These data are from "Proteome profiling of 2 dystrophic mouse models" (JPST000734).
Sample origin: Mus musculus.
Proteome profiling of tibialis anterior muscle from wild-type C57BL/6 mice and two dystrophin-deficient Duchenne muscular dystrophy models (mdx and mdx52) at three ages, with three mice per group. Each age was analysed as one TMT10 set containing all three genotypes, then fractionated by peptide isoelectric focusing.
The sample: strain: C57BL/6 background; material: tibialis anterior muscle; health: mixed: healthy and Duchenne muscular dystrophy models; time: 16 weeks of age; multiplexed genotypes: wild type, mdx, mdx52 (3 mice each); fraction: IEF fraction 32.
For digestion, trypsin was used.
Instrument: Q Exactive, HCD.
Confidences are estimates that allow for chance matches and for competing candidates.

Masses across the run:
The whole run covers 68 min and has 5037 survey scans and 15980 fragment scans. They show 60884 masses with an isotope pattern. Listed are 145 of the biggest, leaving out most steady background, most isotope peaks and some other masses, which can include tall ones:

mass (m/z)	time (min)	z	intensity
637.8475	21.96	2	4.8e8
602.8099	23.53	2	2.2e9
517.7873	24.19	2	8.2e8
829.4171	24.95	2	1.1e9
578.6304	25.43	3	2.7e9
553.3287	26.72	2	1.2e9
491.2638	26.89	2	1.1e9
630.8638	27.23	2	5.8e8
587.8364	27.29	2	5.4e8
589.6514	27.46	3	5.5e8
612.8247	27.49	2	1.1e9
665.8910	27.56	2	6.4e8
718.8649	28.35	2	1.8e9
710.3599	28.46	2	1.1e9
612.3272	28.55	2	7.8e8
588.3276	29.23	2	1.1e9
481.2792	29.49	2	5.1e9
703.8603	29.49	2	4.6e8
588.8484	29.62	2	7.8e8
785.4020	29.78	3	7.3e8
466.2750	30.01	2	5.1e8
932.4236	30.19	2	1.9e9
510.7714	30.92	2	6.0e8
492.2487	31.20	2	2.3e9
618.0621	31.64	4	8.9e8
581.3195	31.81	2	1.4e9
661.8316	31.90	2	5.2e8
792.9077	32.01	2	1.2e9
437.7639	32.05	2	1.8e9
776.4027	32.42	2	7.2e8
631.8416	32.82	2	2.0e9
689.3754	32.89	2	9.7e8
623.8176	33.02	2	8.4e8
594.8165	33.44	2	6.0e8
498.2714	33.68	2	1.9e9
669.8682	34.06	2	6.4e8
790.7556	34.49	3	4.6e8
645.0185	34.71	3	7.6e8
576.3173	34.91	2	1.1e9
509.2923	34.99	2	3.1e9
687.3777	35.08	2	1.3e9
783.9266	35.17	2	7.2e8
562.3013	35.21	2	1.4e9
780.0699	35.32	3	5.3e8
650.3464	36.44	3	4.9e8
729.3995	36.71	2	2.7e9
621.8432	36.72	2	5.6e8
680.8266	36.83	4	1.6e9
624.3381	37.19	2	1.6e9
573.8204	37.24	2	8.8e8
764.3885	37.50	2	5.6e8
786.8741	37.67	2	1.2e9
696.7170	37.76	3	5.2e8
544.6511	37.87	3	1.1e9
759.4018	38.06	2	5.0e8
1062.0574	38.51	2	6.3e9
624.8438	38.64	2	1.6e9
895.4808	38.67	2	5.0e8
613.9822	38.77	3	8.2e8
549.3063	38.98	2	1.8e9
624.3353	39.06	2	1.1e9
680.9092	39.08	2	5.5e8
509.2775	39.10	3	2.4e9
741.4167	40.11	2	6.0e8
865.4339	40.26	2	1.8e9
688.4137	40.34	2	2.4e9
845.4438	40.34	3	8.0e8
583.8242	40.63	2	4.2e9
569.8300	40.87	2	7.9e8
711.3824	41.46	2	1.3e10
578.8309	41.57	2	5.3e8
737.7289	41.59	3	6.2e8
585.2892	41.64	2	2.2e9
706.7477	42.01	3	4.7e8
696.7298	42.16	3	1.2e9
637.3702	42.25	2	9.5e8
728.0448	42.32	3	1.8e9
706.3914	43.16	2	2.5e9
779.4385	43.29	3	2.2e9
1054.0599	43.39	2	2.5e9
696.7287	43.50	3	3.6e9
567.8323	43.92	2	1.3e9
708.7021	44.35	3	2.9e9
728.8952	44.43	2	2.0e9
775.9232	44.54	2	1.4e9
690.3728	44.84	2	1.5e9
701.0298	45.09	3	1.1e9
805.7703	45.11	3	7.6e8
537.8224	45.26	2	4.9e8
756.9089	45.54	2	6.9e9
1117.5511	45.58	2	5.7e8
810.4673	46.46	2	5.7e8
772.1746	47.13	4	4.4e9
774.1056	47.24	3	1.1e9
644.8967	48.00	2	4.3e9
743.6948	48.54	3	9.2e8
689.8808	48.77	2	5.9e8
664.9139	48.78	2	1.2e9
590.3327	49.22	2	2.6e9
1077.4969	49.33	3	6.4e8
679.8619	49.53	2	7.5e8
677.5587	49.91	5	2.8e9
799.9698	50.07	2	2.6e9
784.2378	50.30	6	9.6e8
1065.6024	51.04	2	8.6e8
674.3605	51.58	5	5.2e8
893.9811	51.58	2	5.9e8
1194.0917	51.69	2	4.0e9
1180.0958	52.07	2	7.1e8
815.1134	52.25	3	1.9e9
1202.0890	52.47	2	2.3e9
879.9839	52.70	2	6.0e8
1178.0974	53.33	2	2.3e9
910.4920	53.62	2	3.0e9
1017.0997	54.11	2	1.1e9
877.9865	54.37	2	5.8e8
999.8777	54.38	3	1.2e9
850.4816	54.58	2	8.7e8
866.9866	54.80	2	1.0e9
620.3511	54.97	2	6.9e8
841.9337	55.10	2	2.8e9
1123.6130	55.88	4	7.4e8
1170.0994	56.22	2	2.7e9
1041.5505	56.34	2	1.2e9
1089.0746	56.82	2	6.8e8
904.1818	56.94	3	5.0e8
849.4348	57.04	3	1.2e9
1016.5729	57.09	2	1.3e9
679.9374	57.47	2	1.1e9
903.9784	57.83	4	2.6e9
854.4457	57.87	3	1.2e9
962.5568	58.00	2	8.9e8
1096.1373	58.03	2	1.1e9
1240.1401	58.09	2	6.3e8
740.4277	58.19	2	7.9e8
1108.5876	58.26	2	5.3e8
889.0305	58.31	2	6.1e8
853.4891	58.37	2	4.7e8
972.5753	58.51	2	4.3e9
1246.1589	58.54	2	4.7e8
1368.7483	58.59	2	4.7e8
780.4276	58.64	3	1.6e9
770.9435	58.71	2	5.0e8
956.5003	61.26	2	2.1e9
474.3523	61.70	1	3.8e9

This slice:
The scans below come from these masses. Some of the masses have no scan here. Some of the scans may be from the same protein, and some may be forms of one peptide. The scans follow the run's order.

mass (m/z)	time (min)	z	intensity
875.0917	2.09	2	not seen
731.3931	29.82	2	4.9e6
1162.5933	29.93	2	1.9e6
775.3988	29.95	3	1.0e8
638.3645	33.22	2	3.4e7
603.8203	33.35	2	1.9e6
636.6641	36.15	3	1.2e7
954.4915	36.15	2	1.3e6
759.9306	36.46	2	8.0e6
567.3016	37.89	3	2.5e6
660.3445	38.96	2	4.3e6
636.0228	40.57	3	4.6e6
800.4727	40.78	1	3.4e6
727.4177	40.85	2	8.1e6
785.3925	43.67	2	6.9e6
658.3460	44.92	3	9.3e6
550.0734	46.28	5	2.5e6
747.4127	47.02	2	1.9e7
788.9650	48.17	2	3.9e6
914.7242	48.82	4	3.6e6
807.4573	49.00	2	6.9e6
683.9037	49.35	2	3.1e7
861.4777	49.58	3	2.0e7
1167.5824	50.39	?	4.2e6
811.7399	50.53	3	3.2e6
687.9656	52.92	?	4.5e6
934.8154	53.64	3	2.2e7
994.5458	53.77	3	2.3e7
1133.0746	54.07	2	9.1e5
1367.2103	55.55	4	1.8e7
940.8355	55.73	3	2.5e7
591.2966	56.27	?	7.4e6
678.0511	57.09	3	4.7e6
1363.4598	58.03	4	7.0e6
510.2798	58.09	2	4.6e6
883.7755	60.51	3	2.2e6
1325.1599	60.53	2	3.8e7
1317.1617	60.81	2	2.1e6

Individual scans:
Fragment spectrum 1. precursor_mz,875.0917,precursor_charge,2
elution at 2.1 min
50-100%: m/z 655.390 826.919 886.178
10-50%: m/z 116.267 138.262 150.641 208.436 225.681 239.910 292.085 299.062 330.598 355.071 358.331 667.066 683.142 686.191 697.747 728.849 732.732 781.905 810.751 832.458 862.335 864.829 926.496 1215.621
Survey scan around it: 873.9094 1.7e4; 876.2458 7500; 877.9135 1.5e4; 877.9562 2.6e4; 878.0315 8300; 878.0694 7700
Matched peaks: none made
Putative peptide: no peptide assigned

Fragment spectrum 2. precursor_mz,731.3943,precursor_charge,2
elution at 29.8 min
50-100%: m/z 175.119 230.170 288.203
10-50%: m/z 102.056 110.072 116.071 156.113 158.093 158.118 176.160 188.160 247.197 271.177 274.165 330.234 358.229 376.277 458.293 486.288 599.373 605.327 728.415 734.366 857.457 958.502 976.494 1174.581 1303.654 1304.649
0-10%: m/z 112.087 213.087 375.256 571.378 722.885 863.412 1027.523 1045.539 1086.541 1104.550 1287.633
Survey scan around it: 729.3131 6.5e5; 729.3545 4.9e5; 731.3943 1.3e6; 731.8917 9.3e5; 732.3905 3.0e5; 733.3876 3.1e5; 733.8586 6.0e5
Matched peaks: 175.119 is y1 +R, 288.203 is y2 +I, 605.327 is y5 +TSE, 734.366 is y6 +E, 863.412 is y7 +E, 976.494 is y8 +L, 1104.550 is y9 +Q, 358.229 is b1 +[+229.1629]-Q, 486.288 is b2 +Q, 599.373 is b3 +L, 728.415 is b4 +E, 857.457 is b5 +E, 958.502 is b6 +T, 1045.539 is b7 +S, 1174.581 is b8 +E, 158.093 is y1-NH3, 271.177 is y2-NH3, 1086.541 is y9-H2O, 1027.523 is b7-H2O, 330.234 is a1, 458.293 is a2, 571.378 is a3, 722.885 is precursor-NH3++, 102.056 is imm. E, 112.087 is imm. R-NH3, 230.170 is whole tag
Putative peptide: [+229.1629]-QQLEETSEIR 0.99
Protein: Microtubule-actin cross-linking factor 1, isoforms 1/2/3/4 (Macf1, Q9QXZ0)

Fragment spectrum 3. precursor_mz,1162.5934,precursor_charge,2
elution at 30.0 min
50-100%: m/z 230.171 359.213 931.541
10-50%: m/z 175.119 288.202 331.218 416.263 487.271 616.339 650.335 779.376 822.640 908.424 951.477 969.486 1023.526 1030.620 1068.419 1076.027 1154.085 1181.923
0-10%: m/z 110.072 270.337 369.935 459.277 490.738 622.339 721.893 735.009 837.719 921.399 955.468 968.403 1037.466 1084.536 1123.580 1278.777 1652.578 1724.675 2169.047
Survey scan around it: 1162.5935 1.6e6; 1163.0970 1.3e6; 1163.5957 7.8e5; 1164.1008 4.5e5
Matched peaks: 175.119 is y1 +R, 416.263 is y3 +LQ, 616.339 is y5 +AE, 1030.620 is y7 +GK[+229.1629], 359.213 is b1 +[+229.1629]-E, 487.271 is b2 +Q, 650.335 is b3 +Y, 779.376 is b4 +E, 908.424 is b5 +E, 1037.466 is b6 +E, 331.218 is a1, 459.277 is a2, 622.339 is a3, 1154.085 is precursor-NH3++, 230.171 is whole tag
Putative peptide: [+229.1629]-EQYEEEQEGK[+229.1629]AELQR 0.99
Protein: Myosin-8 (Myh8, P13542) (or a close relative)

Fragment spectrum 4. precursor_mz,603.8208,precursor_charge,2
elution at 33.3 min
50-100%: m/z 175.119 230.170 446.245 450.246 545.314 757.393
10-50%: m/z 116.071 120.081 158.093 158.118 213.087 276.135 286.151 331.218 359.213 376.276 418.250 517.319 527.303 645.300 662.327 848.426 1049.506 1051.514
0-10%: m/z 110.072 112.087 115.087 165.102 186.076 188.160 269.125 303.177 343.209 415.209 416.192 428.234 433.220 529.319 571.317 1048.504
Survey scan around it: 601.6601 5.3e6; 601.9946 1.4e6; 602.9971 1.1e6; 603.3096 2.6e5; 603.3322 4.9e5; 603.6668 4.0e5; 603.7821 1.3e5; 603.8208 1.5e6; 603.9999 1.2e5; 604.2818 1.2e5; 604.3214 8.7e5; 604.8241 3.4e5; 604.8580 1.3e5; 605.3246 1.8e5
Matched peaks: 175.119 is y1 +R, 303.177 is y2 +Q, 450.246 is y3 +F, 662.327 is y5 +PD, 848.426 is y7 +SV, 359.213 is b1 +[+229.1629]-E, 446.245 is b2 +S, 545.314 is b3 +V, 757.393 is b5 +PD, 158.093 is y1-NH3, 286.151 is y2-NH3, 433.220 is y3-NH3, 645.300 is y5-NH3, 428.234 is b2-H2O, 527.303 is b3-H2O, 331.218 is a1, 418.250 is a2, 517.319 is a3, 213.087 is internal PD, 276.135 is internal FQ, 112.087 is imm. R-NH3, 120.081 is imm. F, 230.170 is whole tag
Putative peptide: [+229.1629]-ESVPDFQR 0.99
Protein: AMP deaminase 1 (Ampd1, Q3V1D3)

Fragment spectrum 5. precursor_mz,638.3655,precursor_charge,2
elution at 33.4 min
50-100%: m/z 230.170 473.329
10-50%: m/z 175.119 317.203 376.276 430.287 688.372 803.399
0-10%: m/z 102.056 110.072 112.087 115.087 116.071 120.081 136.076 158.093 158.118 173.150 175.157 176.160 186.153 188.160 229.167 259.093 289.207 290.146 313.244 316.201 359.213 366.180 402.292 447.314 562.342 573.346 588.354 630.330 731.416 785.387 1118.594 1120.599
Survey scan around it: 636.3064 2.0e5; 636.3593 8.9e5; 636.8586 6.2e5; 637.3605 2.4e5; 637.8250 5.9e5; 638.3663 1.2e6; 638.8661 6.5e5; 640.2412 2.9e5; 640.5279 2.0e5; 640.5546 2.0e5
Matched peaks: 376.276 is y1 +K[+229.1629], 473.329 is y2 +P, 588.354 is y3 +D, 317.203 is b1 +[+229.1629]-S, 430.287 is b2 +L, 573.346 is b3 +E[+14.0157], 688.372 is b4 +D, 803.399 is b5 +D, 785.387 is b5-H2O, 289.207 is a1, 402.292 is a2, 259.093 is internal E[+14.0157]D, 230.170 is whole tag
Putative peptide: [+229.1629]-SLE[+14.0157]DDPK[+229.1629] 0.90
Protein: Nebulin (Neb, A0A571BF58)

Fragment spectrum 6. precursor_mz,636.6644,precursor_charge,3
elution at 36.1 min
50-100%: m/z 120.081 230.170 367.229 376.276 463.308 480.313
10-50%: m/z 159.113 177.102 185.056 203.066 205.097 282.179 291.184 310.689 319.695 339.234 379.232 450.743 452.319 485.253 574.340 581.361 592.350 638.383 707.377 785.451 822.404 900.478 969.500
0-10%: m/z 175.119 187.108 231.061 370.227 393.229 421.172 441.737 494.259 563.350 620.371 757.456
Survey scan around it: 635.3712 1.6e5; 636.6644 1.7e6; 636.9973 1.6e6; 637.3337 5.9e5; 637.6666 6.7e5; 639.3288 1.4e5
Matched peaks: 376.276 is y1 +K[+229.1629], 463.308 is y2 +S, 592.350 is y3 +E, 707.377 is y4 +D, 822.404 is y5 +D, 367.229 is b1 +[+229.1629]-H, 480.313 is b2 +I, 581.361 is b3 +T, 291.184 is b3++, 638.383 is b4 +G, 319.695 is b4++, 785.451 is b5 +F, 393.229 is b5++, 900.478 is b6 +D, 450.743 is b6++, 494.259 is b7++ +S, 574.340 is y3-H2O, 563.350 is b3-H2O, 282.179 is b3-H2O++, 620.371 is b4-H2O, 310.689 is b4-H2O++, 441.737 is b6-H2O++, 969.500 is b7-H2O, 485.253 is b7-H2O++, 339.234 is a1, 452.319 is a2, 757.456 is a5, 159.113 is internal SV-CO, 177.102 is internal GF-CO, 185.056 is internal DS-H2O, 187.108 is internal SV, 203.066 is internal DS, 205.097 is internal GF, 231.061 is internal DD, 421.172 is internal TGFD, 120.081 is imm. F, 230.170 is whole tag
Putative peptide: [+229.1629]-HITGFDSVDDESK[+229.1629] 0.99
Protein: AMP deaminase 1 (Ampd1, Q3V1D3)

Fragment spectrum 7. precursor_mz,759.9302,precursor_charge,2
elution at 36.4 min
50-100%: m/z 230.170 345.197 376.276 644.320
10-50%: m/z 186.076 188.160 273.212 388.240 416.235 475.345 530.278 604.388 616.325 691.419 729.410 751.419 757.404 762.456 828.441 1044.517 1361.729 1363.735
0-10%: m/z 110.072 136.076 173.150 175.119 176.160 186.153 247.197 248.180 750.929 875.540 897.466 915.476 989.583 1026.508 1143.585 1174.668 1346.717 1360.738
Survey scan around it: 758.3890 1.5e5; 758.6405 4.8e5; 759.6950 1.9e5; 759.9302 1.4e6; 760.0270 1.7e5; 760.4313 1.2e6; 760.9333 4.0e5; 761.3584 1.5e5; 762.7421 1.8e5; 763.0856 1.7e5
Matched peaks: 376.276 is y1 +K[+229.1629], 475.345 is y2 +V, 604.388 is y3 +E, 691.419 is y4 +S, 762.456 is y5 +A, 875.540 is y6 +L, 989.583 is y7 +N, 1174.668 is y9 +AN, 345.197 is b1 +[+229.1629]-D, 416.235 is b2 +A, 530.278 is b3 +N, 644.320 is b4 +N, 757.404 is b5 +L, 828.441 is b6 +A, 915.476 is b7 +S, 1044.517 is b8 +E, 1143.585 is b9 +V, 897.466 is b7-H2O, 1026.508 is b8-H2O, 388.240 is a2, 616.325 is a4, 729.410 is a5, 750.929 is precursor-H2O++, 751.419 is precursor-NH3++, 230.170 is whole tag
Putative peptide: [+229.1629]-DANNLASEVK[+229.1629] 0.99
Protein: Nebulin (Neb, A0A571BF58)

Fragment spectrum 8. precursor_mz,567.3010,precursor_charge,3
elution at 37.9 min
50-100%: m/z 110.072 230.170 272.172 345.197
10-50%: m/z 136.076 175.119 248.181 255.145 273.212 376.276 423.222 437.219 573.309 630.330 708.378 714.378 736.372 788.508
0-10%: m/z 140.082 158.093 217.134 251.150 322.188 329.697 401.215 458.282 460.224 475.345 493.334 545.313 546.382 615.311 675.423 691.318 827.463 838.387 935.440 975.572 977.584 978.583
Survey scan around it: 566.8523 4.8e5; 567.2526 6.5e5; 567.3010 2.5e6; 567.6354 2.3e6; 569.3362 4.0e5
Matched peaks: 175.119 is y1 +R, 272.172 is y2 +P, 401.215 is y3 +E, 615.311 is y5 +VD, 714.378 is y6 +V, 827.463 is y7 +L, 345.197 is b1 +[+229.1629]-D, 573.309 is b2 +K[+100.0160], 736.372 is b3 +Y, 437.219 is b4++ +H, 158.093 is y1-NH3, 255.145 is y2-NH3, 545.313 is a2, 708.378 is a3, 251.150 is internal HL, 110.072 is imm. H, 136.076 is imm. Y, 230.170 is whole tag
Putative peptide: [+229.1629]-DK[+100.0160]YHLVVDEPR 0.90
Protein: Nebulin (Neb, A0A571BF58)

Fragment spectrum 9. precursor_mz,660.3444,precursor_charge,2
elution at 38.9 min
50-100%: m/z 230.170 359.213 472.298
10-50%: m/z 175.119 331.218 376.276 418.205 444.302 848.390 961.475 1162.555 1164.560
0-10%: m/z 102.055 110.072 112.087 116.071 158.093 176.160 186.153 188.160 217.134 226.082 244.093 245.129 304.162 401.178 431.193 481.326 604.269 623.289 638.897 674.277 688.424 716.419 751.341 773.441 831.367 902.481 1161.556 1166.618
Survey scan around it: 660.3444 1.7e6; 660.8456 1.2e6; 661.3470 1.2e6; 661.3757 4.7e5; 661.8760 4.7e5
Matched peaks: 175.119 is y1 +R, 304.162 is y2 +E, 418.205 is y3 +N, 604.269 is y5 +GE, 751.341 is y6 +F, 848.390 is y7 +P, 961.475 is y8 +I, 359.213 is b1 +[+229.1629]-E, 472.298 is b2 +I, 716.419 is b4 +PF, 773.441 is b5 +G, 902.481 is b6 +E, 158.093 is y1-NH3, 401.178 is y3-NH3, 831.367 is y7-NH3, 331.218 is a1, 444.302 is a2, 688.424 is a4, 217.134 is internal PF-CO, 226.082 is internal EN-H2O, 244.093 is internal EN, 245.129 is internal PF, 431.193 is internal PFGE, 674.277 is internal PFGENE, 102.055 is imm. E, 112.087 is imm. R-NH3, 230.170 is whole tag
Putative peptide: [+229.1629]-EIPFGENER 0.99
Protein: Golgb1 protein (Golgb1, B2RWW2)

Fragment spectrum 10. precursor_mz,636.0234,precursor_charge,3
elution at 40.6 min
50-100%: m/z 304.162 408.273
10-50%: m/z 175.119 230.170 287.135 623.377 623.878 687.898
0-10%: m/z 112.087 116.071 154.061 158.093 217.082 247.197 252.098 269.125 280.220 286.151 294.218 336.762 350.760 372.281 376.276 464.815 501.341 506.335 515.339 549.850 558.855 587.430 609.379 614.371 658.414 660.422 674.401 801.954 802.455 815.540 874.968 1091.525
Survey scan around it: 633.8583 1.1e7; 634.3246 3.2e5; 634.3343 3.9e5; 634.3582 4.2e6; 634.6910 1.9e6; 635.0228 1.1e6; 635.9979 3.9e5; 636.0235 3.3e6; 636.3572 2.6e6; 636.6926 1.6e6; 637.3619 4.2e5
Matched peaks: 175.119 is y1 +R, 304.162 is y2 +E, 1091.525 is y9, 587.430 is b1 +[+229.1629]-K[+229.1629], 294.218 is b1++, 350.760 is b2++ +L, 815.540 is b3 +D, 408.273 is b3++, 464.815 is b4++ +L, 515.339 is b5++ +T, 558.855 is b6++ +S, 623.377 is b7++ +E, 687.898 is b8++ +E, 801.954 is b10++ +LD, 158.093 is y1-NH3, 286.151 is y2-H2O, 287.135 is y2-NH3, 506.335 is b5-H2O++, 549.850 is b6-H2O++, 614.371 is b7-H2O++, 217.082 is internal SE, 112.087 is imm. R-NH3, 230.170 is whole tag, 623.878 is b7++ isotope, 802.455 is b10++ isotope
Putative peptide: [+229.1629]-K[+229.1629]LDLTSEELDER 0.99
Protein: Myosin XVIIIb (Myo18b, E9PV66)

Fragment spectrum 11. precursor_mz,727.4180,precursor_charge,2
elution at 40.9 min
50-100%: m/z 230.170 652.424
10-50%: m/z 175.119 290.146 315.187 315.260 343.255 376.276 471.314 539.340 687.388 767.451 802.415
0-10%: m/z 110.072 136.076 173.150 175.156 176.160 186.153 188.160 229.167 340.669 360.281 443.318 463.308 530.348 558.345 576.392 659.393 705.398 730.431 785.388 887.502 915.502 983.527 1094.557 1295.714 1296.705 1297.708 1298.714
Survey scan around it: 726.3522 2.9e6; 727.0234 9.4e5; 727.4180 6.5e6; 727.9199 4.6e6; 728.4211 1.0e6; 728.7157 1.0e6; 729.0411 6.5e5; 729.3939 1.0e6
Matched peaks: 376.276 is y1 +K[+229.1629], 539.340 is y2 +Y, 652.424 is y3 +L, 767.451 is y4 +N[+0.9840], 983.527 is y6 +SE, 343.255 is b1 +[+229.1629]-L, 471.314 is b2 +Q, 558.345 is b3 +S, 687.388 is b4 +E, 802.415 is b5 +N[+0.9840], 915.502 is b6 +L, 1094.557 is y7-NH3, 785.388 is b5-NH3, 315.260 is a1, 443.318 is a2, 530.348 is a3, 659.393 is a4, 887.502 is a6, 136.076 is imm. Y, 230.170 is whole tag
Putative peptide: [+229.1629]-LQSEN[+0.9840]LYK[+229.1629] 0.99
Protein: Nebulin (Neb, A0A571BF58)

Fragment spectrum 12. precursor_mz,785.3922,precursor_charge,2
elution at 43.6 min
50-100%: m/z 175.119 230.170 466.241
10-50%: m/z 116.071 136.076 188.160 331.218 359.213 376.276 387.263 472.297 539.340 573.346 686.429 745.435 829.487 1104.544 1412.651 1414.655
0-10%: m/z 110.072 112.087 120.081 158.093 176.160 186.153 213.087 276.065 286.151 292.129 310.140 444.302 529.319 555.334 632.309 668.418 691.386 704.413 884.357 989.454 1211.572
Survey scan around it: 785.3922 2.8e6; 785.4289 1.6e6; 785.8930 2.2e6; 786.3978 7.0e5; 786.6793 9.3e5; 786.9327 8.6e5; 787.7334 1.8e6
Matched peaks: 175.119 is y1 +R, 466.241 is y3 +YQ, 884.357 is y6 +E[+14.0157]C[+57.0215]D, 1211.572 is y9 +LTL, 359.213 is b1 +[+229.1629]-E, 472.297 is b2 +L, 573.346 is b3 +T, 686.429 is b4 +L, 829.487 is b5 +E[+14.0157], 1104.544 is b7 +C[+57.0215]D, 158.093 is y1-NH3, 286.151 is y2-NH3, 555.334 is b3-H2O, 668.418 is b4-H2O, 331.218 is a1, 444.302 is a2, 276.065 is internal C[+57.0215]D, 292.129 is internal YQ, 112.087 is imm. R-NH3, 136.076 is imm. Y, 230.170 is whole tag
Putative peptide: [+229.1629]-ELTLE[+14.0157]C[+57.0215]DYQR 0.90
Protein: Atypical kinase COQ8A, mitochondrial (Coq8a, Q60936)

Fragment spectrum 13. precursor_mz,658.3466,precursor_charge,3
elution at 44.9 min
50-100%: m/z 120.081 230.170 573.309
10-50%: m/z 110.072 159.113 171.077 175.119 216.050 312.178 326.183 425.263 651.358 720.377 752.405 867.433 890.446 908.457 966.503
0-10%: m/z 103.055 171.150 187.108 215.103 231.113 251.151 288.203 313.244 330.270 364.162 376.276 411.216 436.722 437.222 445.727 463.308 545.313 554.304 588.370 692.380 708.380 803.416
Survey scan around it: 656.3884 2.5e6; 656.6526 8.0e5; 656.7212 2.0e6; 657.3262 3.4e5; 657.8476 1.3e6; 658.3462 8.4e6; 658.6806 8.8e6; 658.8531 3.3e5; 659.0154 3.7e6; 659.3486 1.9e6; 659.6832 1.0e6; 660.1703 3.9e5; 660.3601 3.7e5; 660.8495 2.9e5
Matched peaks: 175.119 is y1 +R, 288.203 is y2 +L, 425.263 is y3 +H, 554.304 is y4 +E, 651.358 is y5 +P, 326.183 is y5++, 752.405 is y6 +T, 867.433 is y7 +D, 966.503 is y8 +V, 573.309 is b2 +[+229.1629]-DK[+100.0160], 720.377 is b3 +F, 411.216 is b4++ +T, 908.457 is b5 +S, 803.416 is b4-H2O, 890.446 is b5-H2O, 445.727 is b5-H2O++, 545.313 is a2, 692.380 is a3, 159.113 is internal SV-CO, 187.108 is internal SV, 215.103 is internal VD, 251.151 is internal HL, 364.162 is internal PEH, 110.072 is imm. H, 120.081 is imm. F, 230.170 is whole tag
Putative peptide: [+229.1629]-DK[+100.0160]FTSVVDTPEHLR 0.90
Protein: Nebulin (Neb, A0A571BF58)

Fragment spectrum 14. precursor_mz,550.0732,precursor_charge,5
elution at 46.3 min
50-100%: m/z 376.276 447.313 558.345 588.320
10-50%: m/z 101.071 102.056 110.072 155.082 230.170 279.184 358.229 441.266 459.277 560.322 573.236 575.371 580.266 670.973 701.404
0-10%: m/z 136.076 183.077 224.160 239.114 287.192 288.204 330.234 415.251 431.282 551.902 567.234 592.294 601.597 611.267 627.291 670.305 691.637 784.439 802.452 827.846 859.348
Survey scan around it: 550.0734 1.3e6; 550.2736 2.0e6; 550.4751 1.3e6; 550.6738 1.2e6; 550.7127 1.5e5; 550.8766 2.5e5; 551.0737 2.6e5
Matched peaks: 376.276 is y1 +K[+229.1629], 447.313 is y2 +A, 224.160 is y2++, 575.371 is y3 +Q, 287.192 is b1 +[+229.1629]-G, 358.229 is b2 +A, 459.277 is b3 +T, 588.320 is b4 +E, 701.404 is b5 +L, 802.452 is b6 +T, 592.294 is b9++ +HED, 859.348 is b13++, 558.345 is y3-NH3, 441.266 is b3-H2O, 784.439 is b6-H2O, 330.234 is a2, 431.282 is a3, 560.322 is a4, 239.114 is internal TH, 101.071 is imm. Q, 102.056 is imm. E, 110.072 is imm. H, 136.076 is imm. Y, 230.170 is whole tag
Putative peptide: [+229.1629]-GATELTHEDYM[+15.9949]EGILEVQAK[+229.1629] and a calcium ion in place of two protons (+37.947 Da), position not fixed by the fragments 0.90
Protein: 26S proteasome regulatory subunit 6A (Psmc3, O88685)

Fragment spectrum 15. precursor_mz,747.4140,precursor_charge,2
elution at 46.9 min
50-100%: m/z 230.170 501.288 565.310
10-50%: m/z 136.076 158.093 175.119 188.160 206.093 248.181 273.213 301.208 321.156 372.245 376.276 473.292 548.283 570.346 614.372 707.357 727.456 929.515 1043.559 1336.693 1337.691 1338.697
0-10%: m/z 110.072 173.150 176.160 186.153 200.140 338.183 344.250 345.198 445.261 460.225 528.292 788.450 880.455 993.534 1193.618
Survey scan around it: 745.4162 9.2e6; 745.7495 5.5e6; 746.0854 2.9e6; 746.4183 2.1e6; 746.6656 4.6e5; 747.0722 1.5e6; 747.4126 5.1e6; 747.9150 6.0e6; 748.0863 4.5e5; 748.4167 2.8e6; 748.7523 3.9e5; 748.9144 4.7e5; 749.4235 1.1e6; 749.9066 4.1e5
Matched peaks: 175.119 is y1 +R, 338.183 is y2 +Y, 565.310 is y4 +NI, 880.455 is y7 +LSD, 993.534 is y8 +I, 1193.618 is y10 +AE, 301.208 is b1 +[+229.1629]-A, 372.245 is b2 +A, 501.288 is b3 +E, 614.372 is b4 +I, 727.456 is b5 +L, 929.515 is b7 +SD, 1043.559 is b8 +N, 158.093 is y1-NH3, 321.156 is y2-NH3, 548.283 is y4-NH3, 273.213 is a1, 344.250 is a2, 473.292 is a3, 136.076 is imm. Y, 230.170 is whole tag
Putative peptide: [+229.1629]-AAEILSDNIYR 0.99
Protein: Nebulin (Neb, A0A571BF58)

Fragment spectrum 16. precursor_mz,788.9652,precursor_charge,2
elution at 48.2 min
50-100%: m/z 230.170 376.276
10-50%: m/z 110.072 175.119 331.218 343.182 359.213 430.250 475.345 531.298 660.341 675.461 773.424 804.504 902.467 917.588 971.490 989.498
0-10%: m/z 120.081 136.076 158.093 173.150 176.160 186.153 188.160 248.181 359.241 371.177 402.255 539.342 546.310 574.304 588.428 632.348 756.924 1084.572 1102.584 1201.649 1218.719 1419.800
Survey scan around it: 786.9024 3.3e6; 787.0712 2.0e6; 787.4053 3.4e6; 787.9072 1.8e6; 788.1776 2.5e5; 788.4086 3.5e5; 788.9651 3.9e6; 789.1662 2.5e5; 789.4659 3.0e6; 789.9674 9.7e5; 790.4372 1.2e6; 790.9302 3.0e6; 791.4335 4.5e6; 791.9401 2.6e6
Matched peaks: 376.276 is y1 +K[+229.1629], 475.345 is y2 +V, 588.428 is y3 +I, 675.461 is y4 +S, 804.504 is y5 +Q[+0.9840], 917.588 is y6 +L, 1218.719 is y9 +ATE, 359.213 is b1 +[+229.1629]-E, 430.250 is b2 +A, 531.298 is b3 +T, 660.341 is b4 +E, 773.424 is b5 +L, 902.467 is b6 +Q[+0.9840], 989.498 is b7 +S, 1102.584 is b8 +I, 1201.649 is b9 +V, 971.490 is b7-H2O, 1084.572 is b8-H2O, 331.218 is a1, 402.255 is a2, 632.348 is a4, 230.170 is whole tag
Putative peptide: [+229.1629]-EATELQ[+0.9840]SIVK[+229.1629] 0.99
Protein: Nebulin (Neb, A0A571BF58)

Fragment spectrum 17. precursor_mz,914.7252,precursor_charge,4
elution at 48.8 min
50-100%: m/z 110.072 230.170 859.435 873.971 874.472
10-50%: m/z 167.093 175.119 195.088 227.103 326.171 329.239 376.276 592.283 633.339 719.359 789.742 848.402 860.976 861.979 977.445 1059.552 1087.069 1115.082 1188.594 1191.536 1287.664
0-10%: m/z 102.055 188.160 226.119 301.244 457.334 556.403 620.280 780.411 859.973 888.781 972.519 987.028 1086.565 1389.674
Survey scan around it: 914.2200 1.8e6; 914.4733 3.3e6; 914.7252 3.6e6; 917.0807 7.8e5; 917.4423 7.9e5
Matched peaks: 175.119 is y1 +R, 633.339 is y5, 859.435 is y7 +PE, 972.519 is y8 +I, 1059.552 is y9 +S, 1188.594 is y10 +E, 1287.664 is y11 +V, 329.239 is b1 +[+229.1629]-V, 719.359 is b4 +C[+57.0215]TE, 848.402 is b5 +E, 977.445 is b6 +E, 1191.536 is b8 +VD, 1389.674 is b10 +VV, 873.971 is b11++ +K[+229.1629], 1086.565 is b15++, 1115.082 is b16++ +G, 301.244 is a1, 167.093 is internal GH-CO, 195.088 is internal GH, 226.119 is internal PQ, 227.103 is internal PE, 326.171 is internal PEV, 457.334 is internal VK[+229.1629], 556.403 is internal VVK[+229.1629], 620.280 is internal PQAEGH, 102.055 is imm. E, 110.072 is imm. H, 230.170 is whole tag, 874.472 is b11++ isotope, 1087.069 is b15++ isotope
Putative peptide: [+229.1629]-VC[+57.0215]TEEEVDVVK[+229.1629]PQAEGHVESIPEVVMER picked at isotope +3 0.99
Protein: Myosin XVIIIb (Myo18b, E9PV66)

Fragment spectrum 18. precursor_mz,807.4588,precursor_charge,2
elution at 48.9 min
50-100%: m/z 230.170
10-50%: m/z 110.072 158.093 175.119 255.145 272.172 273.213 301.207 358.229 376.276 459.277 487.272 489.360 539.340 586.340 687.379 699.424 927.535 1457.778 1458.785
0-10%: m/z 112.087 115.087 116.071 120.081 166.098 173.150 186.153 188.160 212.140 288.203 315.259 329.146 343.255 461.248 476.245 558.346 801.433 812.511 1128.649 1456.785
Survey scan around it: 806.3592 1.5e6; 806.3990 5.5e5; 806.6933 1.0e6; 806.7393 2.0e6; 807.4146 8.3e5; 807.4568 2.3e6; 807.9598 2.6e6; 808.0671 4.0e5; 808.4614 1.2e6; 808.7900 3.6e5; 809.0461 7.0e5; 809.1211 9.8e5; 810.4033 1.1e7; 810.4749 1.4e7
Matched peaks: 175.119 is y1 +R, 272.172 is y2 +P, 687.379 is y6, 301.207 is b1 +[+229.1629]-A, 358.229 is b2 +G, 487.272 is b3 +E, 586.340 is b4 +V, 699.424 is b5 +L, 812.511 is b6 +L, 927.535 is b7 +D, 158.093 is y1-NH3, 255.145 is y2-NH3, 273.213 is a1, 459.277 is a3, 558.346 is a4, 112.087 is imm. R-NH3, 230.170 is whole tag
Putative peptide: [+229.1629]-AGEVLLDVTQSPR 0.90; or [+229.1629]-AGEVLLDVQTSPR 0.05
Protein: ATPase family gene 2 protein homolog A (Afg2a, Q3UMC0)

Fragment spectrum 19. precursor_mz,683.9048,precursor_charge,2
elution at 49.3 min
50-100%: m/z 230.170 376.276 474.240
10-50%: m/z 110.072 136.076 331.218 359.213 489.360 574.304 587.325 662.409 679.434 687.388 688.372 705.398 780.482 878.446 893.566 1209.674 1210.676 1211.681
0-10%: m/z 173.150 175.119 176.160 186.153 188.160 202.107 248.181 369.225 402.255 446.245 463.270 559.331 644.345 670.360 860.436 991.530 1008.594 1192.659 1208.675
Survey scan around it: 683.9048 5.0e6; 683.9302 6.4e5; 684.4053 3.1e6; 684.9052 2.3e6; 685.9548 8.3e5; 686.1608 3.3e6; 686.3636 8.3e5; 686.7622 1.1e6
Matched peaks: 376.276 is y1 +K[+229.1629], 489.360 is y2 +L, 679.434 is y3 +W[+3.9949], 780.482 is y4 +T, 893.566 is y5 +L, 1008.594 is y6 +D, 359.213 is b1 +[+229.1629]-E, 474.240 is b2 +D, 587.325 is b3 +L, 688.372 is b4 +T, 878.446 is b5 +W[+3.9949], 991.530 is b6 +L, 662.409 is y3-NH3, 670.360 is b4-H2O, 860.436 is b5-H2O, 331.218 is a1, 446.245 is a2, 559.331 is a3, 230.170 is whole tag
Putative peptide: [+229.1629]-EDLTW[+3.9949]LK[+229.1629] 0.90
Protein: Nebulin (Neb, A0A571BF58)

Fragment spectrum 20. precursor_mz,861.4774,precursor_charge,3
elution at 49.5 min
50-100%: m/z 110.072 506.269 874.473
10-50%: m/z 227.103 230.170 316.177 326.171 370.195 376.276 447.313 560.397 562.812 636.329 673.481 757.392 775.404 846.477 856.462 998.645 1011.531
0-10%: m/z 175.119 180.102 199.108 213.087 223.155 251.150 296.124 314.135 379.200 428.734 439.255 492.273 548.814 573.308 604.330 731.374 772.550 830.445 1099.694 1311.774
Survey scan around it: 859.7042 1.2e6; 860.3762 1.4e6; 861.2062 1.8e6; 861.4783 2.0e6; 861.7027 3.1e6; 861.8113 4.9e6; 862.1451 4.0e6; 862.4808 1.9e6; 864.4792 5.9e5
Matched peaks: 376.276 is y1 +K[+229.1629], 447.313 is y2 +A, 560.397 is y3 +L, 673.481 is y4 +I, 772.550 is y5 +V, 998.645 is y7 +PE, 1099.694 is y8 +T, 1311.774 is y10 +PD, 573.308 is b2 +[+229.1629]-DK[+100.0160], 775.404 is b4 +TT, 874.473 is b5 +V, 1011.531 is b6 +H, 506.269 is b6++, 562.812 is b7++ +I, 636.329 is b8++ +M[+15.9949], 757.392 is b4-H2O, 379.200 is b4-H2O++, 856.462 is b5-H2O, 428.734 is b5-H2O++, 846.477 is a5, 199.108 is internal TP, 213.087 is internal PD, 223.155 is internal HI-CO, 227.103 is internal PE, 251.150 is internal HI, 296.124 is internal PDT-H2O, 314.135 is internal PDT, 326.171 is internal PEV, 439.255 is internal PEVI, 110.072 is imm. H, 230.170 is whole tag
Putative peptide: [+229.1629]-DK[+100.0160]TTVHIM[+15.9949]PDTPEVILAK[+229.1629] 0.90
Protein: Nebulin (Neb, A0A571BF58)

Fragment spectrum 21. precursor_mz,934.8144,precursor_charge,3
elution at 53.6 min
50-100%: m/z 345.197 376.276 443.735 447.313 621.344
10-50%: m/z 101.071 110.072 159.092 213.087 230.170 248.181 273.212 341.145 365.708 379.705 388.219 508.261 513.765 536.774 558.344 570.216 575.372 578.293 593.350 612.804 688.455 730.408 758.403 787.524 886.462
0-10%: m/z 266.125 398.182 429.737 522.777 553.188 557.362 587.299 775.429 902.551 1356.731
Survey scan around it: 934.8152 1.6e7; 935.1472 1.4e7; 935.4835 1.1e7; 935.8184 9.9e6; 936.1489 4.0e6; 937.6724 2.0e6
Matched peaks: 376.276 is y1 +K[+229.1629], 447.313 is y2 +A, 575.372 is y3 +Q, 688.455 is y4 +I, 787.524 is y5 +V, 902.551 is y6 +D, 1356.731 is y10, 345.197 is b1 +[+229.1629]-N[+0.9840], 508.261 is b2 +Y, 621.344 is b3 +L, 758.403 is b4 +H, 379.705 is b4++, 886.462 is b5 +Q, 443.735 is b5++, 536.774 is b6++ +W, 587.299 is b7++ +T, 557.362 is y3-H2O, 558.344 is y3-NH3, 578.293 is b7-H2O++, 593.350 is a3, 730.408 is a4, 213.087 is internal PD, 266.125 is internal HQ, 341.145 is internal PDQ, 570.216 is internal PDQND, 101.071 is imm. Q, 110.072 is imm. H, 159.092 is imm. W, 230.170 is whole tag
Putative peptide: [+229.1629]-N[+0.9840]YLHQWTC[+57.0215]LPDQNDVIQAK[+229.1629] 0.99
Protein: Nebulin (Neb, A0A571BF58)

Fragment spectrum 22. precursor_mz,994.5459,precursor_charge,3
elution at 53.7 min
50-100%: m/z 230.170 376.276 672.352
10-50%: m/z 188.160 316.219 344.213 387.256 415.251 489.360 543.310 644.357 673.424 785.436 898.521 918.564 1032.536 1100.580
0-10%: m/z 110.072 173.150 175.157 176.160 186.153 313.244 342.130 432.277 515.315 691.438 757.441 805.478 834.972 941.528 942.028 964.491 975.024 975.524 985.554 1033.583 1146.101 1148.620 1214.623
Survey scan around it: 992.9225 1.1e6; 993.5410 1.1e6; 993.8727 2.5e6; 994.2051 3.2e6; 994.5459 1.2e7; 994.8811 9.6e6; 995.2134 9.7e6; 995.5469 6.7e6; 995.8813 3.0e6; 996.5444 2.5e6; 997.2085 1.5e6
Matched peaks: 376.276 is y1 +K[+229.1629], 489.360 is y2 +L, 691.438 is y3 +W[+15.9949], 805.478 is y4 +N, 918.564 is y5 +L, 1033.583 is y6 +D, 1148.620 is y7 +D, 834.972 is y9++ +YK[+229.1629], 941.528 is y11++ +NV, 344.213 is b1 +[+229.1629]-N, 415.251 is b2 +A, 543.310 is b3 +Q, 672.352 is b4 +E, 785.436 is b5 +I, 898.521 is b6 +L, 985.554 is b7 +S, 1100.580 is b8 +D, 1214.623 is b9 +N, 975.024 is b13++, 1032.536 is b14++ +D, 1146.101 is b16++ +LN, 673.424 is y3-H2O, 316.219 is a1, 387.256 is a2, 515.315 is a3, 644.357 is a4, 757.441 is a5, 230.170 is whole tag, 942.028 is y11++ isotope, 975.524 is b13++ isotope
Putative peptide: [+229.1629]-NAQEILSDNVYK[+229.1629]DDLNW[+15.9949]LK[+229.1629] 0.90
Protein: Nebulin (Neb, A0A571BF58)

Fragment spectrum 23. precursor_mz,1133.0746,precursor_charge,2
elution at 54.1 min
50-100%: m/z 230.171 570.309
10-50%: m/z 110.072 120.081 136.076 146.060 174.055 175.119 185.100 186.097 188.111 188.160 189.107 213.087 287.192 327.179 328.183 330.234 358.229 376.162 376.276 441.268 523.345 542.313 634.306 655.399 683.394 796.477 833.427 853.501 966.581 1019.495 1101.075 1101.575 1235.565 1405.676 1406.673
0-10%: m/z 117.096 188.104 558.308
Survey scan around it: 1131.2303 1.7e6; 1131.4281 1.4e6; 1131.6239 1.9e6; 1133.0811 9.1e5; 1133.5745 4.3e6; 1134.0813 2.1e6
Matched peaks: 175.119 is y1 +R, 833.427 is y6, 1019.495 is y8 +GE, 1235.565 is y10 +SE, 1405.676 is y12 +GI, 287.192 is b1 +[+229.1629]-G, 358.229 is b2 +A, 634.306 is b4 +M[+15.9949]E, 376.162 is y2-NH3, 441.268 is b3-CH4SO, 570.309 is b4-CH4SO, 683.394 is b5-CH4SO, 796.477 is b6-CH4SO, 853.501 is b7-CH4SO, 966.581 is b8-CH4SO, 330.234 is a2, 1101.075 is precursor-CH4SO++, 230.171 is whole tag, 1101.575 is precursor-CH4SO++ isotope, 1406.673 is y12 isotope
Putative peptide: [+229.1629]-GAM[+15.9949]ELLGISEGEQQAIW[+31.9898]R 0.40; or other 0.60
Protein: Myosin XVIIIb (Myo18b, E9PV66), if the peptide is right

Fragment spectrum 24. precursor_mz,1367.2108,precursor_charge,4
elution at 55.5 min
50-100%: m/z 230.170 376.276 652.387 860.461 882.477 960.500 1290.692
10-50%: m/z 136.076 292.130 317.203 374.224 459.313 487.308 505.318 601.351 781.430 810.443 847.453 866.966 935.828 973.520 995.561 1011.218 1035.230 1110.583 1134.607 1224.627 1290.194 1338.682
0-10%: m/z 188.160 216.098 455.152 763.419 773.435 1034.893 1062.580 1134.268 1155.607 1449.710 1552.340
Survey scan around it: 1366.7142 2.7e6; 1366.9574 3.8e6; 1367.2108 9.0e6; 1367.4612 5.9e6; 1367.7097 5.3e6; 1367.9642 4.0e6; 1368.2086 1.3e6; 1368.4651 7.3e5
Matched peaks: 376.276 is y1 +K[+229.1629], 505.318 is y2 +E, 652.387 is y3 +F, 781.430 is y4 +E, 882.477 is y5 +T, 995.561 is y6 +I, 1110.583 is y7 +D, 1224.627 is y8 +N, 1338.682 is y9 +N, 317.203 is b1 +[+229.1629]-S, 374.224 is b2 +G, 487.308 is b3 +I, 601.351 is b4 +N, 960.500 is b7 +PFD, 866.966 is b12++, 1290.194 is b17++, 860.461 is b17+++, 935.828 is b19+++ +PE, 973.520 is b20+++ +I, 1011.218 is b21+++ +L, 1034.893 is b22+++ +A, 1155.607 is b25+++ +M[+15.9949]TN, 763.419 is y4-H2O, 1449.710 is y10-NH3, 459.313 is a3, 216.098 is internal SQ, 292.130 is internal YQ, 847.453 is internal PYK[+229.1629]ND, 136.076 is imm. Y, 230.170 is whole tag, 1035.230 is b22+++ isotope, 1290.692 is b17++ isotope
Putative peptide: [+229.1629]-SGINPFDSQEAK[+229.1629]PYK[+229.1629]NDPEILAM[+15.9949]TNLVSAYQNNDITEFEK[+229.1629] picked at isotope +2 0.75; or [+229.1629]-SGINPFDSQEAK[+229.1629]PYK[+229.1629]NDP[+15.9949]EILAMTNLVSAYQNNDITEFEK[+229.1629] picked at isotope +2 0.10; or [+229.1629]-SGINPFDSQEAK[+229.1629]PYK[+229.1629]N[+0.9840]DPEILAM[+15.9949]TNLVSAYQNNDITEFEK[+229.1629] picked at isotope +1 0.10
Protein: COP9 signalosome complex subunit 2 (Cops2, P61202)

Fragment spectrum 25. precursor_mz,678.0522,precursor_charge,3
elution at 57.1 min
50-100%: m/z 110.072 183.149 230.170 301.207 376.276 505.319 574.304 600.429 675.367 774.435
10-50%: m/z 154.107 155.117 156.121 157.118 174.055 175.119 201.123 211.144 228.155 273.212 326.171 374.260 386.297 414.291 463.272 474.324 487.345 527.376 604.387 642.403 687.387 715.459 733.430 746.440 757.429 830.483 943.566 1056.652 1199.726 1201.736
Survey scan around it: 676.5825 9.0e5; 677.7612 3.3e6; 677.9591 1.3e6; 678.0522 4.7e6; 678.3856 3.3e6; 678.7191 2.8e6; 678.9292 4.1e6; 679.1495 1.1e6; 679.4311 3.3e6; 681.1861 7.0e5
Matched peaks: 376.276 is y1 +K[+229.1629], 505.319 is y2 +E, 604.387 is y3 +V, 733.430 is y4 +E, 675.367 is b4, 774.435 is b5 +V, 746.440 is a5, 326.171 is internal PID, 230.170 is whole tag
Putative peptide: [+229.1629]-GIGW[+31.9898]VPIDSLEVEK[+229.1629] 0.35; or other 0.65
Protein: Nebulin (Neb, A0A571BF58), if the peptide is right

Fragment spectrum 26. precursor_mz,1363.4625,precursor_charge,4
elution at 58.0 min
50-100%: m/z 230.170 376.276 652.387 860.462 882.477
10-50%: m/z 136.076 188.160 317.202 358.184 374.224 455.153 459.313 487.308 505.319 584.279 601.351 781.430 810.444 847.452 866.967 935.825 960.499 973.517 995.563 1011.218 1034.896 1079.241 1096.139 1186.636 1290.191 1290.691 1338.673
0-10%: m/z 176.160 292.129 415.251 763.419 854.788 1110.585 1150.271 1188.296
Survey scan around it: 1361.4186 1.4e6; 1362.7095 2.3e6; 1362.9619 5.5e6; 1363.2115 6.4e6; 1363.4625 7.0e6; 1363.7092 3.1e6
Matched peaks: 376.276 is y1 +K[+229.1629], 505.319 is y2 +E, 652.387 is y3 +F, 781.430 is y4 +E, 882.477 is y5 +T, 995.563 is y6 +I, 1110.585 is y7 +D, 1338.673 is y9 +NN, 317.202 is b1 +[+229.1629]-S, 374.224 is b2 +G, 487.308 is b3 +I, 601.351 is b4 +N, 960.499 is b7 +PFD, 866.967 is b12++, 1290.191 is b17++, 860.462 is b17+++, 935.825 is b19+++ +PE, 973.517 is b20+++ +I, 1011.218 is b21+++ +L, 1034.896 is b22+++ +A, 1150.271 is b25+++ +MTN, 763.419 is y4-H2O, 459.313 is a3, 292.129 is internal YQ, 847.452 is internal PYK[+229.1629]ND, 136.076 is imm. Y, 230.170 is whole tag, 1290.691 is b17++ isotope
Putative peptide: [+229.1629]-SGINPFDSQEAK[+229.1629]PYK[+229.1629]NDPEILAMTNLVSAYQNNDITEFEK[+229.1629] picked at isotope +3 0.85; or [+229.1629]-SGINPFDSQEAK[+229.1629]PYK[+229.1629]NDPEILAMTN[+0.9840]LVSAYQNNDITEFEK[+229.1629] picked at isotope +2 0.05
Protein: COP9 signalosome complex subunit 2 (Cops2, P61202)

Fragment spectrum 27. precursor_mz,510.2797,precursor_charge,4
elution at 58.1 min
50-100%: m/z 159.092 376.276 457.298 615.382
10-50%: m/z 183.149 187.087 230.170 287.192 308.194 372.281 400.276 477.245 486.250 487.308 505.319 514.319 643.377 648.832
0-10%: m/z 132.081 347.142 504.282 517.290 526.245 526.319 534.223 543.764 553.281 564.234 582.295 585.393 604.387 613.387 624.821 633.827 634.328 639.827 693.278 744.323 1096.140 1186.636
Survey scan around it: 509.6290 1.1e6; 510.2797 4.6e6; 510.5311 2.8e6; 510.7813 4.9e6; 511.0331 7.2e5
Matched peaks: 376.276 is y1 +K[+229.1629], 505.319 is y2 +E, 604.387 is y3 +V, 486.250 is y6++ +SLE[+37.9469], 543.764 is y7++ +D, 648.832 is y9++ +PI, 287.192 is b1 +[+229.1629]-G, 400.276 is b2 +I, 457.298 is b3 +G, 643.377 is b4 +W, 487.308 is y2-H2O, 477.245 is y6-H2O++, 639.827 is y9-H2O++, 372.281 is a2, 615.382 is a4, 693.278 is internal PIDSLE[+37.9469], 159.092 is imm. W, 230.170 is whole tag
Putative peptide: [+229.1629]-GIGWVPIDSLEVEK[+229.1629], carrying a calcium ion in place of two protons (+37.947 Da) at an undetermined site 0.90
Protein: Nebulin (Neb, A0A571BF58)

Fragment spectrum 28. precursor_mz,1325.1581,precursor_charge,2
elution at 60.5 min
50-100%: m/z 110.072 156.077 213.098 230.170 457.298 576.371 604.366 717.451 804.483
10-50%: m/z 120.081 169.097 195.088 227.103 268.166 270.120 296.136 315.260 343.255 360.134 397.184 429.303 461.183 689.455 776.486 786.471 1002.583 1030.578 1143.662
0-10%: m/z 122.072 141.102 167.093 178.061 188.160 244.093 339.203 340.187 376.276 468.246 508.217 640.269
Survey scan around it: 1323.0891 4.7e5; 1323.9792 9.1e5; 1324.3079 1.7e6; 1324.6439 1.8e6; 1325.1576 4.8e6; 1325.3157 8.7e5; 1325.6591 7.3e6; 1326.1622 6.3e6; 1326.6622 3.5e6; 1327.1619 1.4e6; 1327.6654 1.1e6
Matched peaks: 156.077 is y1 +H, 213.098 is y2 +G, 360.134 is y3 +M[+15.9949], 461.183 is y4 +T, 343.255 is b1 +[+229.1629]-L, 457.298 is b2 +N, 604.366 is b3 +F, 717.451 is b4 +L, 804.483 is b5 +S, 1030.578 is b7 +PE, 1143.662 is b8 +L, 195.088 is y2-H2O, 296.136 is y3-CH4SO, 397.184 is y4-CH4SO, 640.269 is y6-CH4SO, 786.471 is b5-H2O, 315.260 is a1, 429.303 is a2, 576.371 is a3, 689.455 is a4, 776.486 is a5, 1002.583 is a7, 141.102 is internal PA-CO, 169.097 is internal PA, 227.103 is internal PE, 244.093 is internal NE, 268.166 is internal PAV, 339.203 is internal PAVA, 340.187 is internal PEL, 468.246 is internal PAVAE, 110.072 is imm. H, 120.081 is imm. F, 230.170 is whole tag
Putative peptide: [+229.1629]-LNFLSPELPAVAEFSTNETM[+15.9949]GH 0.99
Protein: Trifunctional enzyme subunit beta, mitochondrial (Hadhb, Q99JY0)

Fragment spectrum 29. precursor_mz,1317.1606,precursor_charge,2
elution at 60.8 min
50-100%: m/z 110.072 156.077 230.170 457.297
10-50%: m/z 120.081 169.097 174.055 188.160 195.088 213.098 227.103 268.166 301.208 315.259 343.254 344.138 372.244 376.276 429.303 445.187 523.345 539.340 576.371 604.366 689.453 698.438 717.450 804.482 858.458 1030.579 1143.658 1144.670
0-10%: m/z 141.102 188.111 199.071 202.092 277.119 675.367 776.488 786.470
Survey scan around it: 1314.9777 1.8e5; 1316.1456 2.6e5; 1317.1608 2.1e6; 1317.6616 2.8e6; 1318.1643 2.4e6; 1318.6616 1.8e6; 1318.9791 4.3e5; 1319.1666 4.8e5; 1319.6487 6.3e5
Relative to scan 28, the neutral mass is about 16.00 Da lighter. The peaks in common include scan 28's b2, b3, b4, b5, b7, b8, y1 and y2. Moved by the same mass: scan 28's y3 to 344.138, y4 to 445.187.
Matched peaks: 156.077 is y1 +H, 213.098 is y2 +G, 344.138 is y3 +M, 445.187 is y4 +T, 343.254 is b1 +[+229.1629]-L, 457.297 is b2 +N, 604.366 is b3 +F, 717.450 is b4 +L, 804.482 is b5 +S, 1030.579 is b7 +PE, 1143.658 is b8 +L, 195.088 is y2-H2O, 786.470 is b5-H2O, 315.259 is a1, 429.303 is a2, 576.371 is a3, 689.453 is a4, 776.488 is a5, 141.102 is internal PA-CO, 169.097 is internal PA, 227.103 is internal PE, 268.166 is internal PAV, 277.119 is internal EF, 110.072 is imm. H, 120.081 is imm. F, 230.170 is whole tag, 1144.670 is b8 isotope
Putative peptide: [+229.1629]-LNFLSPELPAVAEFSTNETMGH 0.99
Protein: Trifunctional enzyme subunit beta, mitochondrial (Hadhb, Q99JY0)

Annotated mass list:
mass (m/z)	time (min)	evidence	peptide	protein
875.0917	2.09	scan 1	unassigned	-
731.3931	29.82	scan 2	[+229.1629]-QQLEETSEIR	Macf1
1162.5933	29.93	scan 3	[+229.1629]-EQYEEEQEGK[+229.1629]AELQR	Myh8 (or a close relative)
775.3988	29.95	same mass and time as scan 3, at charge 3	[+229.1629]-EQYEEEQEGK[+229.1629]AELQR	Myh8 (or a close relative)
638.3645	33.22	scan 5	[+229.1629]-SLE[+14.0157]DDPK[+229.1629]	Neb
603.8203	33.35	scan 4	[+229.1629]-ESVPDFQR	Ampd1
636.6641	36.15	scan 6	[+229.1629]-HITGFDSVDDESK[+229.1629]	Ampd1
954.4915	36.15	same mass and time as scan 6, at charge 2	[+229.1629]-HITGFDSVDDESK[+229.1629]	Ampd1
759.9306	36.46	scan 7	[+229.1629]-DANNLASEVK[+229.1629]	Neb
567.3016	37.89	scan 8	[+229.1629]-DK[+100.0160]YHLVVDEPR	Neb
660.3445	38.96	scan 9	[+229.1629]-EIPFGENER	Golgb1
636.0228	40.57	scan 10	[+229.1629]-K[+229.1629]LDLTSEELDER	Myo18b
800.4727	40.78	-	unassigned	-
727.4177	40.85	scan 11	[+229.1629]-LQSEN[+0.9840]LYK[+229.1629]	Neb
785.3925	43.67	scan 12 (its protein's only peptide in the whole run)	[+229.1629]-ELTLE[+14.0157]C[+57.0215]DYQR	Coq8a (rests on one peptide)
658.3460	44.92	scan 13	[+229.1629]-DK[+100.0160]FTSVVDTPEHLR	Neb
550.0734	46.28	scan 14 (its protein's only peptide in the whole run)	[+229.1629]-GATELTHEDYM[+15.9949]EGILEVQAK[+229.1629] with a calcium ion in place of two protons (+37.947 Da) (unlocalised)	Psmc3 (rests on one peptide)
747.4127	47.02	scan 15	[+229.1629]-AAEILSDNIYR	Neb
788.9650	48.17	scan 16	[+229.1629]-EATELQ[+0.9840]SIVK[+229.1629]	Neb
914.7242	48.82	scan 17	[+229.1629]-VC[+57.0215]TEEEVDVVK[+229.1629]PQAEGHVESIPEVVMER picked at isotope +3	Myo18b
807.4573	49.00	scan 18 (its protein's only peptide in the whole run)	[+229.1629]-AGEVLLDVTQSPR	Afg2a (rests on one peptide)
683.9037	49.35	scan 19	[+229.1629]-EDLTW[+3.9949]LK[+229.1629]	Neb
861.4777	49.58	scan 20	[+229.1629]-DK[+100.0160]TTVHIM[+15.9949]PDTPEVILAK[+229.1629]	Neb
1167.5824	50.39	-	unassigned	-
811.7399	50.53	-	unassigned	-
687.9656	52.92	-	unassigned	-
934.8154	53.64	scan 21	[+229.1629]-N[+0.9840]YLHQWTC[+57.0215]LPDQNDVIQAK[+229.1629]	Neb
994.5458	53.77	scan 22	[+229.1629]-NAQEILSDNVYK[+229.1629]DDLNW[+15.9949]LK[+229.1629]	Neb
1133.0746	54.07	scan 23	[+229.1629]-GAM[+15.9949]ELLGISEGEQQAIW[+31.9898]R (only a guess)	Myo18b, if the peptide is right
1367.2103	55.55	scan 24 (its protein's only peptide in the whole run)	[+229.1629]-SGINPFDSQEAK[+229.1629]PYK[+229.1629]NDPEILAM[+15.9949]TNLVSAYQNNDITEFEK[+229.1629] picked at isotope +2 (modification uncertain)	Cops2 (rests on one peptide)
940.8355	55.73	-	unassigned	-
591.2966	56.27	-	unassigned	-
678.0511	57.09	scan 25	[+229.1629]-GIGW[+31.9898]VPIDSLEVEK[+229.1629] (only a guess)	Neb, if the peptide is right
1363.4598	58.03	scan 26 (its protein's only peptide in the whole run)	[+229.1629]-SGINPFDSQEAK[+229.1629]PYK[+229.1629]NDPEILAMTNLVSAYQNNDITEFEK[+229.1629] picked at isotope +3	Cops2 (rests on one peptide)
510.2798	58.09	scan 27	[+229.1629]-GIGWVPIDSLEVEK[+229.1629] with a calcium ion in place of two protons (+37.947 Da) (unlocalised)	Neb
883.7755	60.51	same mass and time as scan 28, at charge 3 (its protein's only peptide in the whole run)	[+229.1629]-LNFLSPELPAVAEFSTNETM[+15.9949]GH	Hadhb (rests on one peptide)
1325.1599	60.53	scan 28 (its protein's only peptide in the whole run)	[+229.1629]-LNFLSPELPAVAEFSTNETM[+15.9949]GH	Hadhb (rests on one peptide)
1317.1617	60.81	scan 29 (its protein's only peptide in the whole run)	[+229.1629]-LNFLSPELPAVAEFSTNETMGH	Hadhb (rests on one peptide)

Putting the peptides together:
- Scans 4 and 6: 2 peptides of AMP deaminase 1 (Ampd1, Q3V1D3). These scans cover residues 108-115 and 503-515 of its 745 residues.
- Scans 5, 7, 8, 11, 13, 15, 16, 19, 20, 21, 22 and 27: 12 peptides of Nebulin (Neb, A0A571BF58). These scans cover residues 1685-1698, 1831-1837, 2378-2396, 2725-2742, 3162-3172, 5313-5331, 5668-5675, 6062-6068, 6139-6149, 6209-6222, 6581-6590 and 6651-6660 of its 7523 residues. Scan 25 may belong here too.
- Scans 10 and 17: 2 peptides of Myosin XVIIIb (Myo18b, E9PV66). These scans cover residues 490-517 and 1323-1334 of its 2605 residues. Scan 23 may belong here too.